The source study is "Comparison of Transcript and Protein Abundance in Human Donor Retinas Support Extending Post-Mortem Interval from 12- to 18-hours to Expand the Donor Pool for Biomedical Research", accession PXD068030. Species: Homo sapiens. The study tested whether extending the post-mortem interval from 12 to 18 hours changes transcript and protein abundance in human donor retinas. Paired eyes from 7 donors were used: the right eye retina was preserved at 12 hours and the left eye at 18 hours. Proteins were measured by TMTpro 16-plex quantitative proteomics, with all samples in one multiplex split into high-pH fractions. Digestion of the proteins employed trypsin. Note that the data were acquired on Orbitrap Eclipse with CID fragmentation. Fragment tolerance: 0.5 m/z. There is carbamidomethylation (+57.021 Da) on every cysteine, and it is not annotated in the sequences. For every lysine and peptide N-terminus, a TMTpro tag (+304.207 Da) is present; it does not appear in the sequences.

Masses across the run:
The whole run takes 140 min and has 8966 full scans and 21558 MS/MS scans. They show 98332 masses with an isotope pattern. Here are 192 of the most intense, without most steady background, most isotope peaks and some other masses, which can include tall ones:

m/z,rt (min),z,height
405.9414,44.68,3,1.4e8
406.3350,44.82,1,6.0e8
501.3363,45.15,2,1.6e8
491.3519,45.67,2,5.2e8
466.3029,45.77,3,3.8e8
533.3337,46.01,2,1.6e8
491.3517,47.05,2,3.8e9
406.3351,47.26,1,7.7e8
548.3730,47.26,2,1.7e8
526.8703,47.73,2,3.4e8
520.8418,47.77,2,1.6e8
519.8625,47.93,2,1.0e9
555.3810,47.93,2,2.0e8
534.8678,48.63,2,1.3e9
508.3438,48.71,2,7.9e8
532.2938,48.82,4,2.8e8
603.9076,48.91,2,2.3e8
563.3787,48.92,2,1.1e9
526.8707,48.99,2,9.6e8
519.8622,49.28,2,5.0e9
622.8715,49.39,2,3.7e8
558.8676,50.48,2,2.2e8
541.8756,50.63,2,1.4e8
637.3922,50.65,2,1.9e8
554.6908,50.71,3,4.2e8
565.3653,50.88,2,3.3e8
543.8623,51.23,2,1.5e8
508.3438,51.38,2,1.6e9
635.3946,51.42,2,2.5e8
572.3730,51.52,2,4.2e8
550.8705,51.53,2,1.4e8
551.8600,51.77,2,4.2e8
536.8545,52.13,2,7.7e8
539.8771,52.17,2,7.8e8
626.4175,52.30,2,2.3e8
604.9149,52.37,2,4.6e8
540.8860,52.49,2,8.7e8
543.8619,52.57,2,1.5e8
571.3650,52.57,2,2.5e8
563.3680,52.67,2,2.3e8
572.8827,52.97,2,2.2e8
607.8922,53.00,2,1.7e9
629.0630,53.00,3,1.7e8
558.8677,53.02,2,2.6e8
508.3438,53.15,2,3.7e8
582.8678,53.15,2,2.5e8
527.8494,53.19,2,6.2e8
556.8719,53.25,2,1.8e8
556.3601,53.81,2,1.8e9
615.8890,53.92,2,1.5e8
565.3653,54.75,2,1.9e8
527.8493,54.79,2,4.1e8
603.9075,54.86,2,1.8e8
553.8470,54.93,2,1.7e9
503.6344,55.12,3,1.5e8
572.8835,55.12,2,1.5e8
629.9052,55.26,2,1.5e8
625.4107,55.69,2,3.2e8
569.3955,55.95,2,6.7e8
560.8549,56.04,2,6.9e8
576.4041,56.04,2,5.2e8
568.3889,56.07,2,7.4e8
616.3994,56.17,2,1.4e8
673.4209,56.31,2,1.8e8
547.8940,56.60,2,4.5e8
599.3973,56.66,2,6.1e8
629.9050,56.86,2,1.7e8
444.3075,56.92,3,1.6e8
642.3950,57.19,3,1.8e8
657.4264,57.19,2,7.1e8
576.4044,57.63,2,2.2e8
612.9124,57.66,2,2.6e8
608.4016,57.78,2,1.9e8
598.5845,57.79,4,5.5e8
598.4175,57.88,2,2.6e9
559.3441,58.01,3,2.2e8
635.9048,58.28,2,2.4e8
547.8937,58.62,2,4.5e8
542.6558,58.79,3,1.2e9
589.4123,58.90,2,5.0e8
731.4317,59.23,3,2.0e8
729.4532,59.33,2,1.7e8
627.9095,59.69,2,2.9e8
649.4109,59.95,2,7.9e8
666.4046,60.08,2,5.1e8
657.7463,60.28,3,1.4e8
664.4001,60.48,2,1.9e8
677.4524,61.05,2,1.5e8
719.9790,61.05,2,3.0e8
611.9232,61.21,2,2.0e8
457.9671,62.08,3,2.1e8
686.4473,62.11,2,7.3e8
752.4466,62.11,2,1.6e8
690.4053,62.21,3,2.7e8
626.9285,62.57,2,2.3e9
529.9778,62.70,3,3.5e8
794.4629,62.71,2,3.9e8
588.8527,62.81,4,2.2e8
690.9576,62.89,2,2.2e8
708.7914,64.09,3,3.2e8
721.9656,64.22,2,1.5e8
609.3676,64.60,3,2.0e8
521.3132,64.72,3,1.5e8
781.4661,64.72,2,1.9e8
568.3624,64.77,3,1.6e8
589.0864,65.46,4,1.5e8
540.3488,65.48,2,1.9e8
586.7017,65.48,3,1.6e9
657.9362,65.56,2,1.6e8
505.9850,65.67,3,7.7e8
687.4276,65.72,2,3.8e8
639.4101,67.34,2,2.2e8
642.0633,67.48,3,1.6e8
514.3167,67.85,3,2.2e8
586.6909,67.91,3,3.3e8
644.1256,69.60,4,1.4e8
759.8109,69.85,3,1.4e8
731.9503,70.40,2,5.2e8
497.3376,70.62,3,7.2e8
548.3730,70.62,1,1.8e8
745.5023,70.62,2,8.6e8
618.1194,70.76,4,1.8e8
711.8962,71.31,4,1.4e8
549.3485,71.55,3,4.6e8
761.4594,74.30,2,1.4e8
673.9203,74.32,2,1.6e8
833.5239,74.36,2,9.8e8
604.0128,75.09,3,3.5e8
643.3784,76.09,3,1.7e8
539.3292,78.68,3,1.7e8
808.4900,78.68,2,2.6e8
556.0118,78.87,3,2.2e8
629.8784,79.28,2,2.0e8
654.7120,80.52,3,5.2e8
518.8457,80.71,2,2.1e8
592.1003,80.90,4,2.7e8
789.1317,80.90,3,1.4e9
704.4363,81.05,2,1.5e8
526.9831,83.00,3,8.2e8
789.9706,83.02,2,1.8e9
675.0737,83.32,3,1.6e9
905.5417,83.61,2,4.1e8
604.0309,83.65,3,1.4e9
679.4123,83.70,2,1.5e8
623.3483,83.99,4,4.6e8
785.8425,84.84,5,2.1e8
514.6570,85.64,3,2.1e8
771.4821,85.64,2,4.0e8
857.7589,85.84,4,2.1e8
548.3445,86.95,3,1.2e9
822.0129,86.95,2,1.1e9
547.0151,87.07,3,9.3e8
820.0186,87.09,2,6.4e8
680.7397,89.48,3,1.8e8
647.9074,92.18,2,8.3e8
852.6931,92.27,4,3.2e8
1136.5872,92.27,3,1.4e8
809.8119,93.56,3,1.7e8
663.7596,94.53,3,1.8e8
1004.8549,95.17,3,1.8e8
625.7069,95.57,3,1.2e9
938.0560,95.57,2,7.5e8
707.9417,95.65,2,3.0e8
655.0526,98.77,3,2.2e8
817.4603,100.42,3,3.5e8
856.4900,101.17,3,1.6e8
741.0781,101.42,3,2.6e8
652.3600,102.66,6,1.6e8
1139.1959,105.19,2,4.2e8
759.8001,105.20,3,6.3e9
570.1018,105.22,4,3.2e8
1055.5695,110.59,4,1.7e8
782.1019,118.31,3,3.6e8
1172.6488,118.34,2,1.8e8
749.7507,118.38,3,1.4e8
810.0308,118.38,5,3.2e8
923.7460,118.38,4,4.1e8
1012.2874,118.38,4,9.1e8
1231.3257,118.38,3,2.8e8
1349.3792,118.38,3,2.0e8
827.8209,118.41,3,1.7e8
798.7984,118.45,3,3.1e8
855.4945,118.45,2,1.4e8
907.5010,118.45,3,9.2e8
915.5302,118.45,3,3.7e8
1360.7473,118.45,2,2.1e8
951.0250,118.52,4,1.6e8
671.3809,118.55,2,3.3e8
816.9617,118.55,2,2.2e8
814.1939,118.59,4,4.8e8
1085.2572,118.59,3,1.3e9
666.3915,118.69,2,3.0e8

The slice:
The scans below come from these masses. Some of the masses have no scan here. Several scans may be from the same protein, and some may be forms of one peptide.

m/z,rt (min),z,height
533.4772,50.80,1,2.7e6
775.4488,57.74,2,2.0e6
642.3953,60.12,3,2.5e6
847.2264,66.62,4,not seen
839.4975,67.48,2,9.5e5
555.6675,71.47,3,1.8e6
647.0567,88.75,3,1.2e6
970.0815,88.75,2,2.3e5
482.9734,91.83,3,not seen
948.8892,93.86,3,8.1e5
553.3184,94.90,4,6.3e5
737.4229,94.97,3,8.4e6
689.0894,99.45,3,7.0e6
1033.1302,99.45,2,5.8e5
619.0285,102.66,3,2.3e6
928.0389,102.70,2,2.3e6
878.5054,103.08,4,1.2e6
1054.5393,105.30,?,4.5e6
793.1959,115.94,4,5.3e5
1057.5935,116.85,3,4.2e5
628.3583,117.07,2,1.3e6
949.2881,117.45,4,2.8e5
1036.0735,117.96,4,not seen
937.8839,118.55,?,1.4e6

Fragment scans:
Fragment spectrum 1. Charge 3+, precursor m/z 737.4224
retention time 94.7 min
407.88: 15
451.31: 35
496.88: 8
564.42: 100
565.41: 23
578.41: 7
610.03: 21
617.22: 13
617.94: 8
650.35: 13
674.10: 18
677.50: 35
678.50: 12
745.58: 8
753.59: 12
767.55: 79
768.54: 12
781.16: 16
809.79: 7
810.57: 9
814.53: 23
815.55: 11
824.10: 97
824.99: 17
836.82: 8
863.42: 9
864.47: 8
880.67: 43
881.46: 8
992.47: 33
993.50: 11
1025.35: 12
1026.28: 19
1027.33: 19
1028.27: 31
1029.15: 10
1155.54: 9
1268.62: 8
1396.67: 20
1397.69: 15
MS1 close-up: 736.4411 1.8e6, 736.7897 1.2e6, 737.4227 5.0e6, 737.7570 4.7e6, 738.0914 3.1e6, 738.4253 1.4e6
Annotation: y2 at 564.42 | b11++ at 824.10 | b10++ at 767.55 | b12++ at 880.67 | y3 at 677.50 | y1 at 451.31 | b6 at 992.47 | y4 at 814.53 | y2 isotope at 565.41 | y7++ at 610.03 | b9 at 1396.67 | y10++ at 781.16 | b9 isotope at 1397.69 | y4++ at 407.88 | b3 at 650.35 | y3 isotope at 678.50 | b6 isotope at 993.50 | y4 isotope at 815.55 | b7 at 1155.54 | b6++ at 496.88 | b8 at 1268.62 | b7++ at 578.41
Plausible peptides:
* MVDLNDYLQHILK	0.99
Protein: Coatomer subunit beta (COPB1, P53618)

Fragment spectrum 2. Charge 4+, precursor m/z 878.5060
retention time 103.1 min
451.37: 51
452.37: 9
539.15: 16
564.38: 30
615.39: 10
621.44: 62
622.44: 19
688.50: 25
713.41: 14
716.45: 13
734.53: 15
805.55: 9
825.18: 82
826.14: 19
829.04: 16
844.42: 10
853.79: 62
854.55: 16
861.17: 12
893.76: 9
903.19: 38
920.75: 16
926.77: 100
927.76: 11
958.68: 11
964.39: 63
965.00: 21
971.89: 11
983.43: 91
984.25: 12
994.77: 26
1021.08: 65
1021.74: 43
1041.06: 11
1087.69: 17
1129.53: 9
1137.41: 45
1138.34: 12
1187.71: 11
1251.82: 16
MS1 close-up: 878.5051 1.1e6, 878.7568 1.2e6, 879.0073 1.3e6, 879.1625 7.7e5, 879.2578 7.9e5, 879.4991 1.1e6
Annotation: b12++ at 825.18 | y3 at 621.44 | b13++ at 853.79 | y1 at 451.37 | b19++ at 1137.41 | y2 at 564.38 | b16++ at 994.77 | y3 isotope at 622.44 | b18++ at 1087.69 | b9 or b21++ at 1251.82 | y4 at 734.53 | y4-H2O at 716.45 | y5 at 805.55 | y1 isotope at 452.37
Plausible peptides:
* EPPQLVLGLHFLGPNAGEVTQGFALGIK	0.99
Protein: Thioredoxin reductase 2, mitochondrial (TXNRD2, Q9NNW7)

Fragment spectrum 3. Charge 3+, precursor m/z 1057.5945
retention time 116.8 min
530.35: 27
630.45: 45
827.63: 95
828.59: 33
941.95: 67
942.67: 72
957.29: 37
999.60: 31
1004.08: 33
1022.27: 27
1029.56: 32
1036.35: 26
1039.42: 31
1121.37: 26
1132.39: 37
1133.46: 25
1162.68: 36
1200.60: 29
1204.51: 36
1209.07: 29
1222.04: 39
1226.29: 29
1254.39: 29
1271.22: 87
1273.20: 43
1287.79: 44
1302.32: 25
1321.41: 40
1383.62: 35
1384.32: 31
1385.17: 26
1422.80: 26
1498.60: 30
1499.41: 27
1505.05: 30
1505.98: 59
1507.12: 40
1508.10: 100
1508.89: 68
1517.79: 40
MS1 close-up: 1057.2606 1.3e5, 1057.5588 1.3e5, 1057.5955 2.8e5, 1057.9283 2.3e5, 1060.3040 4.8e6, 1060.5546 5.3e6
Annotation: y11++ at 827.63 | y14++ at 941.95 | b3 at 630.45 | b9 at 1287.79 | y19++ at 1222.04 | y22++ at 1383.62 | y15++ at 999.60 | b22++ at 1498.60 | b18-H2O++ at 1254.39 | y4 at 530.35
Plausible peptides:
* VILPNFLAN(+0.98)GGDGFQMIKDELLR picked at isotope +1	0.35
Protein: 5'-nucleotidase (NT5E, P21589), if the peptide is right

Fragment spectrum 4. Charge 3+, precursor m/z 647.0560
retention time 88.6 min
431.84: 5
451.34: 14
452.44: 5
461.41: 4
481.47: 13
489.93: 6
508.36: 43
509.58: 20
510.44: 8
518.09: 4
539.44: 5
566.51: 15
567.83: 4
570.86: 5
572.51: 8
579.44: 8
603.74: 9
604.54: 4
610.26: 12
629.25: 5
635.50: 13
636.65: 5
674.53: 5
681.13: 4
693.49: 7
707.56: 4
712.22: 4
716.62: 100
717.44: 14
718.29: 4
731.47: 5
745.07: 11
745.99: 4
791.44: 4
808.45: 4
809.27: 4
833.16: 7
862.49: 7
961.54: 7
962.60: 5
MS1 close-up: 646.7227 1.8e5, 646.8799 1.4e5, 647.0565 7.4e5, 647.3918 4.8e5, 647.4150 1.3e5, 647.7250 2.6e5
Annotation: b11++ at 716.62 | y2 at 508.36 | b8++ at 566.51 | y1 at 451.34 | b6++ at 481.47 | b12++ at 745.07 | y3 at 579.44 | y4 at 693.49 | b5 at 862.49 | y7++ at 489.93 | b4 at 731.47 | y8++ at 539.44 | y1 isotope at 452.44 | y5 at 808.45 | y5-NH3 at 791.44 | y6++ at 461.41
Plausible peptides:
* VTLLMVGLDNAGK	0.99
Protein: ADP-ribosylation factor-like protein 13B (ARL13B, Q3SXY8)

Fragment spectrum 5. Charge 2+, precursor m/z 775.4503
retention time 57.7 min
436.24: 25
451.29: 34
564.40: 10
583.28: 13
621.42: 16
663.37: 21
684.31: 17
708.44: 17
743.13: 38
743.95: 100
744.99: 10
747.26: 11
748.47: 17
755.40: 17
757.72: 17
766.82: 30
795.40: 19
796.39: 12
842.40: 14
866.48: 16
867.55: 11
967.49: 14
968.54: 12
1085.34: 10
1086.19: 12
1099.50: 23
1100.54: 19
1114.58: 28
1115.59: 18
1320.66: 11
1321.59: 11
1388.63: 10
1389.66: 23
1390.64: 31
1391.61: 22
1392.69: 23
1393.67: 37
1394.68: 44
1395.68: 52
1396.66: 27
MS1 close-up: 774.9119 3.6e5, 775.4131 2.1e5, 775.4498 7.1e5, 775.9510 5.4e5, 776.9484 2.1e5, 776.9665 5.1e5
Annotation: y1 at 451.29 | y8 at 1114.58 | b1 at 436.24 | b8 at 1099.50 | b8 isotope at 1100.54 | y5 at 795.40 | y8 isotope at 1115.59 | b3 at 684.31 | b4 at 755.40 | y4 at 708.44 | y3 at 621.42 | y6 at 866.48 | y7 at 967.49 | b5 at 842.40 | b2 at 583.28 | y5 isotope at 796.39 | y6 isotope at 867.55 | y2 at 564.40
Plausible peptides:
* MFTASSGIK	0.99
Protein: Serine/threonine-protein kinase TBK1 (TBK1, Q9UHD2)

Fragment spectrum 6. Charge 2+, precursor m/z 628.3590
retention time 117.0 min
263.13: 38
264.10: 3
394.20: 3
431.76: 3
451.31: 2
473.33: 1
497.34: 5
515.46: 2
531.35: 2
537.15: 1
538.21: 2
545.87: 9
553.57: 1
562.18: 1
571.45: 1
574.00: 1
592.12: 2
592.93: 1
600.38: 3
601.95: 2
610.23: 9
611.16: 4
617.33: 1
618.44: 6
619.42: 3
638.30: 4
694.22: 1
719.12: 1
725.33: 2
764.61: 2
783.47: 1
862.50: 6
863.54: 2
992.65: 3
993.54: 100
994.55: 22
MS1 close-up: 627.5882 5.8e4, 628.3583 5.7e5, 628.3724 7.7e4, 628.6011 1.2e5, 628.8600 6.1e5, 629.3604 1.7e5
Annotation: b6 at 993.54 | y2 at 263.13 | b6 isotope at 994.55 | b5 at 862.50 | b3 at 618.44 | y5 at 638.30 | b3-H2O at 600.38 | y3 at 394.20 | b2 at 531.35 | b5 isotope at 863.54
Plausible peptides:
* LLSPFMPF	0.98
Protein: Valine--tRNA ligase (VARS1, P26640)

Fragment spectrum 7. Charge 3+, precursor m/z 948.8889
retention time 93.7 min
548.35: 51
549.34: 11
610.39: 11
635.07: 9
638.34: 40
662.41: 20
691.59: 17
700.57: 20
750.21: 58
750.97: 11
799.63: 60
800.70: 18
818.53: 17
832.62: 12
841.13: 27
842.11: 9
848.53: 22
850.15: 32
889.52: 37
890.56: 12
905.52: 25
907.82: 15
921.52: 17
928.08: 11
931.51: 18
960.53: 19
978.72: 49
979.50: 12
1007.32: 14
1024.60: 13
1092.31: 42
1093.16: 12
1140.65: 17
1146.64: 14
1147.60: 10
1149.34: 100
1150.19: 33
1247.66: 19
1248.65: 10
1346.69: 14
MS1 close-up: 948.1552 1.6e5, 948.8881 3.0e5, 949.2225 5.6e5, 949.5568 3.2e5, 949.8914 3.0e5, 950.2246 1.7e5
Annotation: b20++ at 1149.34 | b12++ at 799.63 | b11++ at 750.21 | y2 at 548.35 | b16++ at 978.72 | b19++ at 1092.31 | y6 at 889.52 | b13++ at 850.15 | b13-H2O++ at 841.13 | b10++ at 700.57 | y3 at 662.41 | y10 at 1247.66 | y7 at 960.53 | b14++ at 907.82 | b17++ at 1007.32 | y9 at 1146.64 | y11 at 1346.69 | y6 isotope at 890.56 | y5 at 832.62 | y2 isotope at 549.34 | y10 isotope at 1248.65
Plausible peptides:
* VFHLLGVDTLVVTN(+0.98)AAGGLNPK	0.98
Protein: Purine nucleoside phosphorylase (PNP, P00491)

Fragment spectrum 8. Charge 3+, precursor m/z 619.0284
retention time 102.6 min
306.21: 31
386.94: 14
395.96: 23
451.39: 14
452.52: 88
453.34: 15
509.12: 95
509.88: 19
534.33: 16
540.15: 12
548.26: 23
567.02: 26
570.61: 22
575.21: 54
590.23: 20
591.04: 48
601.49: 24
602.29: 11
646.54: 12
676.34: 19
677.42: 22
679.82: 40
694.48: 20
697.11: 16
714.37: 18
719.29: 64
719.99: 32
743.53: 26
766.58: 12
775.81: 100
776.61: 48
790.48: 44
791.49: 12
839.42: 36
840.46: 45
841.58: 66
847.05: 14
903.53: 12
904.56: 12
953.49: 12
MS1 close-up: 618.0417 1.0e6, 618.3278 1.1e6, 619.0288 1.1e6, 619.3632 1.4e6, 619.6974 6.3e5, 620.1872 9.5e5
Annotation: b11++ at 775.81 | b7++ at 509.12 | b6++ at 452.52 | y12++ or b10++ at 719.29 | b5 at 790.48 | y6 at 839.42 | y2 at 306.21 | y4 at 548.26 | b4 at 677.42 | b8++ or y9++ at 590.23 | y5 at 676.34 | b5 isotope at 791.49 | b6 at 903.53 | b11-H2O++ at 766.58
Plausible peptides:
* IASTLLLYQELMR	0.99
Protein: Serine/threonine-protein kinase TBK1 (TBK1, Q9UHD2)

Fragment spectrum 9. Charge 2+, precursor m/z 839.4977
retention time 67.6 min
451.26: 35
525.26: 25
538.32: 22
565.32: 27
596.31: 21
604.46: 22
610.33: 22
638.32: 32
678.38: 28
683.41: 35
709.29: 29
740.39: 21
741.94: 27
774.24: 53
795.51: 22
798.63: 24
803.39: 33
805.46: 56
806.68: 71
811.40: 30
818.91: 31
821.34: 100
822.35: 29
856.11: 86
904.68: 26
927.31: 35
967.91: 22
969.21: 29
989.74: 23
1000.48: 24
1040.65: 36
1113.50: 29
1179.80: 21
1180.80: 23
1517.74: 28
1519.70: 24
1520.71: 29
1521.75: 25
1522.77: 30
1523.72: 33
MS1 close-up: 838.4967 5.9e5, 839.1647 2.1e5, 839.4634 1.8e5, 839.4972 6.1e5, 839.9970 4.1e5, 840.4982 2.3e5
Annotation: y6 at 1040.65 | y1 at 451.26 | b3 at 638.32 | b4 at 709.29 | b7 at 1113.50 | y3 at 678.38 | y2 at 565.32 | b2 at 525.26 | b6 at 1000.48 | a3 at 610.33
Plausible peptides:
* GYIAQYLNK	0.98
Protein: Arginine-hydroxylase NDUFAF5, mitochondrial (NDUFAF5, Q5TEU4)

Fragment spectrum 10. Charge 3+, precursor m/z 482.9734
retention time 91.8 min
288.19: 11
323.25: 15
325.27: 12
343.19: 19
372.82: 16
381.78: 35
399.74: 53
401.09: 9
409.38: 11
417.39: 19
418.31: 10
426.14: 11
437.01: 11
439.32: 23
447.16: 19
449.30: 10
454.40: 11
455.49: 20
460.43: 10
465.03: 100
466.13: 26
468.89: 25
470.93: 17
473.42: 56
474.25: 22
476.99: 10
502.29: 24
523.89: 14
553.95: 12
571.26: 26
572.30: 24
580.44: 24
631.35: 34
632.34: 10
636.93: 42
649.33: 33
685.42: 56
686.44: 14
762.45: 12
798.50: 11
Annotation: b6++ at 473.42 | b4 at 685.42 | b5++ at 399.74 | b9++ at 636.93 | y6++ at 381.78 | y5 at 649.33 | b8++ at 580.44 | y4 at 502.29 | b4 isotope at 686.44 | b7++ at 523.89 | y6 at 762.45 | y5++ at 325.27 | b5 at 798.50 | y2 at 288.19 | precursor-H2O+++ at 476.99 | y3 at 401.09
Plausible peptides:
* LPGLLM(+15.99)TIIR	0.99
Protein: Coatomer subunit beta (COPB1, P53618)

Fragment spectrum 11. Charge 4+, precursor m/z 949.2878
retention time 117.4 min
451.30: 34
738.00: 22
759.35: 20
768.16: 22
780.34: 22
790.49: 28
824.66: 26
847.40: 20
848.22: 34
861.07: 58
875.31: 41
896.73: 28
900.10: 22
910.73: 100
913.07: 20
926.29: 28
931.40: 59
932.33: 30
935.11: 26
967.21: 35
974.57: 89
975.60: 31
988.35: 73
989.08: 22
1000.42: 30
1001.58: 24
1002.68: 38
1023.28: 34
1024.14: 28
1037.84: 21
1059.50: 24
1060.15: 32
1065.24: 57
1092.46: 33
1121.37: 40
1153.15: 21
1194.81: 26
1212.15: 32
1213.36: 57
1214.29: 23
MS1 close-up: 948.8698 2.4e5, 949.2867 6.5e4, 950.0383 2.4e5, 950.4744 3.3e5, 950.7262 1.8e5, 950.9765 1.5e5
Annotation: b13++ at 910.73 | y6 at 974.57 | y12++ at 988.35 | b12++ at 861.07 | y10++ at 875.31 | b14++ at 967.21 | y1 at 451.30 | b15++ at 1023.28 | y6 isotope at 975.60 | b6 at 1000.42 | y4 at 790.49 | b18++ at 1194.81 | y9++ at 824.66 | b6 isotope at 1001.58 | y14+++ at 738.00 | y8++ at 768.16 | b4 at 780.34 | y13++ at 1037.84
Plausible peptides:
* ECAN(+0.98)GYLELLDHVLLTLQKPSPELK	0.95
Protein: Talin-1 (TLN1, Q9Y490)

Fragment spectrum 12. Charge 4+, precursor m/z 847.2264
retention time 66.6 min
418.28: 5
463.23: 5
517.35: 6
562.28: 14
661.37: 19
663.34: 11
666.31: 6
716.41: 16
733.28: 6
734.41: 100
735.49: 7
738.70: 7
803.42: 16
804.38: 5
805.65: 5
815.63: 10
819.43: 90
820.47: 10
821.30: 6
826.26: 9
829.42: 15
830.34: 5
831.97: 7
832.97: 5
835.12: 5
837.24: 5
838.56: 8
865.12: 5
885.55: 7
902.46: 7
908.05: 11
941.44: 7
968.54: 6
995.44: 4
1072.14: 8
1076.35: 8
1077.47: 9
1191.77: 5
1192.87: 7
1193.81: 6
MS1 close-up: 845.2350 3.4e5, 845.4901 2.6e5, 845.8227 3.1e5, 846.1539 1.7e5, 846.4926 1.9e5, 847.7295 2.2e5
Annotation: no assignments
Plausible peptides: unassigned

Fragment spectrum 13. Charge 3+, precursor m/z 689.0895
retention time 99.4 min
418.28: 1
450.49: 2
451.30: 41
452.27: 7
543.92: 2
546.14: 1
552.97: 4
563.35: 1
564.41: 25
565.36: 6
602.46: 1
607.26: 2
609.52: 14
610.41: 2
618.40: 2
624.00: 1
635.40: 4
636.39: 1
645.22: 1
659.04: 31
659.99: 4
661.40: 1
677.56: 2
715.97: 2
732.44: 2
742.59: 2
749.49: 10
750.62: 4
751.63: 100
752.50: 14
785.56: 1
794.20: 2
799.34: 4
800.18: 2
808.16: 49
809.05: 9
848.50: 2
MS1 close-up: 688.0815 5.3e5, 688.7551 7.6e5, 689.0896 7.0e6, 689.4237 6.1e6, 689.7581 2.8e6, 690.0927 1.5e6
Annotation: b12++ at 751.63 | b13++ at 808.16 | y1 at 451.30 | b10++ at 659.04 | y2 at 564.41 | b9++ at 609.52 | y4 at 749.49 | y1 isotope at 452.27 | y2 isotope at 565.36 | y3 at 635.40 | y4 isotope at 750.62 | b8++ at 552.97 | b12-H2O++ at 742.59 | y3-NH3 at 618.40 | y3 isotope at 636.39
Plausible peptides:
* ILAQATSDLVNAIK	0.99
Protein: Talin-1 (TLN1, Q9Y490)

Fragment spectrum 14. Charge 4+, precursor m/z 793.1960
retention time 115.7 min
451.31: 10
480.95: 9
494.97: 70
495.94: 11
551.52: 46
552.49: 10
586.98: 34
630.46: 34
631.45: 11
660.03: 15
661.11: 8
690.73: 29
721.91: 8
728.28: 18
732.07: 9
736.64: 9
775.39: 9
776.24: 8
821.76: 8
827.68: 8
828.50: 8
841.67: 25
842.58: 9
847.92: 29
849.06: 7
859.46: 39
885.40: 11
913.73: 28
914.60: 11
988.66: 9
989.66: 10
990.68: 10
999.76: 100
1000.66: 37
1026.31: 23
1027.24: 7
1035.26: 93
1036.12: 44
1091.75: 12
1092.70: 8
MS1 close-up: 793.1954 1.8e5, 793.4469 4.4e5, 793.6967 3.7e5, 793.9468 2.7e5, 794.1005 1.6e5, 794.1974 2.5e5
Annotation: y15++ at 999.76 | y16++ at 1035.26 | b6++ at 494.97 | b7++ at 551.52 | b3 at 630.46 | b8++ at 586.98 | y16+++ at 690.73 | y13++ at 913.73 | b5 at 841.67 | y17+++ at 728.28 | y17++ at 1091.75 | b3 isotope at 631.45 | y21+++ or y12++ at 885.40 | b16++ or y15-H2O++ at 990.68 | b5 isotope at 842.58 | b6 at 988.66 | y11++ at 827.68
Plausible peptides:
* VILPNFLAN(+0.98)GGDGFQMIKDELLR	0.80
* VILPNFLANGGDGFQ(+0.98)MIKDELLR	0.05
Protein: 5'-nucleotidase (NT5E, P21589)

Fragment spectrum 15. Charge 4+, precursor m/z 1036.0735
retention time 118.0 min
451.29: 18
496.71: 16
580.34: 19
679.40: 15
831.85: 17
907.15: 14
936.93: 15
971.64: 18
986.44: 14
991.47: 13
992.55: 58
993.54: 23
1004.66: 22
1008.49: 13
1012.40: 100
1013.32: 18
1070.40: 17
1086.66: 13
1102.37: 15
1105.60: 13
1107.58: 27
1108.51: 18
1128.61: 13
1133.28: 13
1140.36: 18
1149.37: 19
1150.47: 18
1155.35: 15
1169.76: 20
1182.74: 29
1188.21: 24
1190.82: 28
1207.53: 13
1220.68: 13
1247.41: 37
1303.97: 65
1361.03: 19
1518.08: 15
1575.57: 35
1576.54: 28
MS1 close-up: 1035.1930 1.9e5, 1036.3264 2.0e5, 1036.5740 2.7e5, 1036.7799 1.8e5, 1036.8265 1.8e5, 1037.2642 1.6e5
Annotation: b21++ at 1303.97 | y6 at 992.55 | b20++ at 1247.41 | b26++ at 1575.57 | b19++ at 1190.82 | y7 at 1107.58 | y6 isotope at 993.54 | b8 at 1169.76 | y2 at 580.34 | b22++ at 1361.03 | y7 isotope at 1108.51 | y1 at 451.29 | y6++ at 496.71 | b25++ at 1518.08 | y3 at 679.40 | y8 at 1220.68
Plausible peptides:
* VIDPLDVIYGISLQGLHNQLLNSNLDPSEVEK	0.90
Protein: Valine--tRNA ligase (VARS1, P26640)

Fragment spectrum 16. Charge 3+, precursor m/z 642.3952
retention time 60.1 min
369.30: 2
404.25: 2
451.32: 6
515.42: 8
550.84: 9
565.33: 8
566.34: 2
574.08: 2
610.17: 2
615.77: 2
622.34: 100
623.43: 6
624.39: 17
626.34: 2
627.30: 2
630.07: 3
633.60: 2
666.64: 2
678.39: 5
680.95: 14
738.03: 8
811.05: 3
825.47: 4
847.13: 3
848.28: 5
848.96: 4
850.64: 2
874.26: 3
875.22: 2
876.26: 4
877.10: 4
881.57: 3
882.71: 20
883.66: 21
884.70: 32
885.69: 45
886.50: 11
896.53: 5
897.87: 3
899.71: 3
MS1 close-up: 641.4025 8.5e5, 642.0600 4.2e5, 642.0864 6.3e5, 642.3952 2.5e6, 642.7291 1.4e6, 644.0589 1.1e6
Annotation: b5++ at 624.39 | b6++ at 680.95 | b4++ at 550.84 | b3++ at 515.42 | b7++ at 738.03 | y2 at 565.33 | y1 at 451.32 | y5 at 896.53 | y3 at 678.39 | y4 at 825.47 | y2 isotope at 566.34
Plausible peptides:
* KYEAFLNK	0.99
Protein: Serine/threonine-protein kinase TBK1 (TBK1, Q9UHD2)

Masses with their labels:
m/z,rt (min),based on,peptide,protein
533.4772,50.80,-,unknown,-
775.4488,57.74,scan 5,MFTASSGIK,TBK1
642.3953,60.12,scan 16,KYEAFLNK,TBK1
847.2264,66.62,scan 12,unknown,-
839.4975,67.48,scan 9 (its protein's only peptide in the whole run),GYIAQYLNK,NDUFAF5 (rests on one peptide)
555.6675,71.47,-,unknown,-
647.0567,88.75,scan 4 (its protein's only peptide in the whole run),VTLLMVGLDNAGK,ARL13B (rests on one peptide)
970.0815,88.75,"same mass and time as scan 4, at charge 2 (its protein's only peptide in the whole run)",VTLLMVGLDNAGK,ARL13B (rests on one peptide)
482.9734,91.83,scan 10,LPGLLM(+15.99)TIIR,COPB1
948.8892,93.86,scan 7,VFHLLGVDTLVVTN(+0.98)AAGGLNPK,PNP
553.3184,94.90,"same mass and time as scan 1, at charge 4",MVDLNDYLQHILK,COPB1
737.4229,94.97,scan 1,MVDLNDYLQHILK,COPB1
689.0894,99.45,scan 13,ILAQATSDLVNAIK,TLN1
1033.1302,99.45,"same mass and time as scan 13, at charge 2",ILAQATSDLVNAIK,TLN1
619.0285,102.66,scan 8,IASTLLLYQELMR,TBK1
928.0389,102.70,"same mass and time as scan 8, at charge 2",IASTLLLYQELMR,TBK1
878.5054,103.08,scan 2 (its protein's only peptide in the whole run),EPPQLVLGLHFLGPNAGEVTQGFALGIK,TXNRD2 (rests on one peptide)
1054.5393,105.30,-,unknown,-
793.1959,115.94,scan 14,VILPNFLAN(+0.98)GGDGFQMIKDELLR (site uncertain),NT5E
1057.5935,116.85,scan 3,VILPNFLAN(+0.98)GGDGFQMIKDELLR picked at isotope +1 (only a guess),"NT5E, if the peptide is right"
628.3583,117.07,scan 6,LLSPFMPF,VARS1
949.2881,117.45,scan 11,ECAN(+0.98)GYLELLDHVLLTLQKPSPELK,TLN1
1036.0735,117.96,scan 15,VIDPLDVIYGISLQGLHNQLLNSNLDPSEVEK,VARS1
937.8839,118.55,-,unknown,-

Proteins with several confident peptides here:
- Scans 1 and 10: 2 peptides of Coatomer subunit beta (COPB1, P53618). These scans cover residues 55-64 and 859-871 of its 953 residues.
- Scans 5, 8 and 16: 3 peptides of Serine/threonine-protein kinase TBK1 (TBK1, Q9UHD2). These scans cover residues 428-440, 608-615 and 662-670 of its 729 residues.
- Scans 6 and 15: 2 peptides of Valine--tRNA ligase (VARS1, P26640). These scans cover residues 870-901 and 1059-1066 of its 1264 residues.
- Scans 11 and 13: 2 peptides of Talin-1 (TLN1, Q9Y490). These scans cover residues 828-841 and 2242-2266 of its 2541 residues.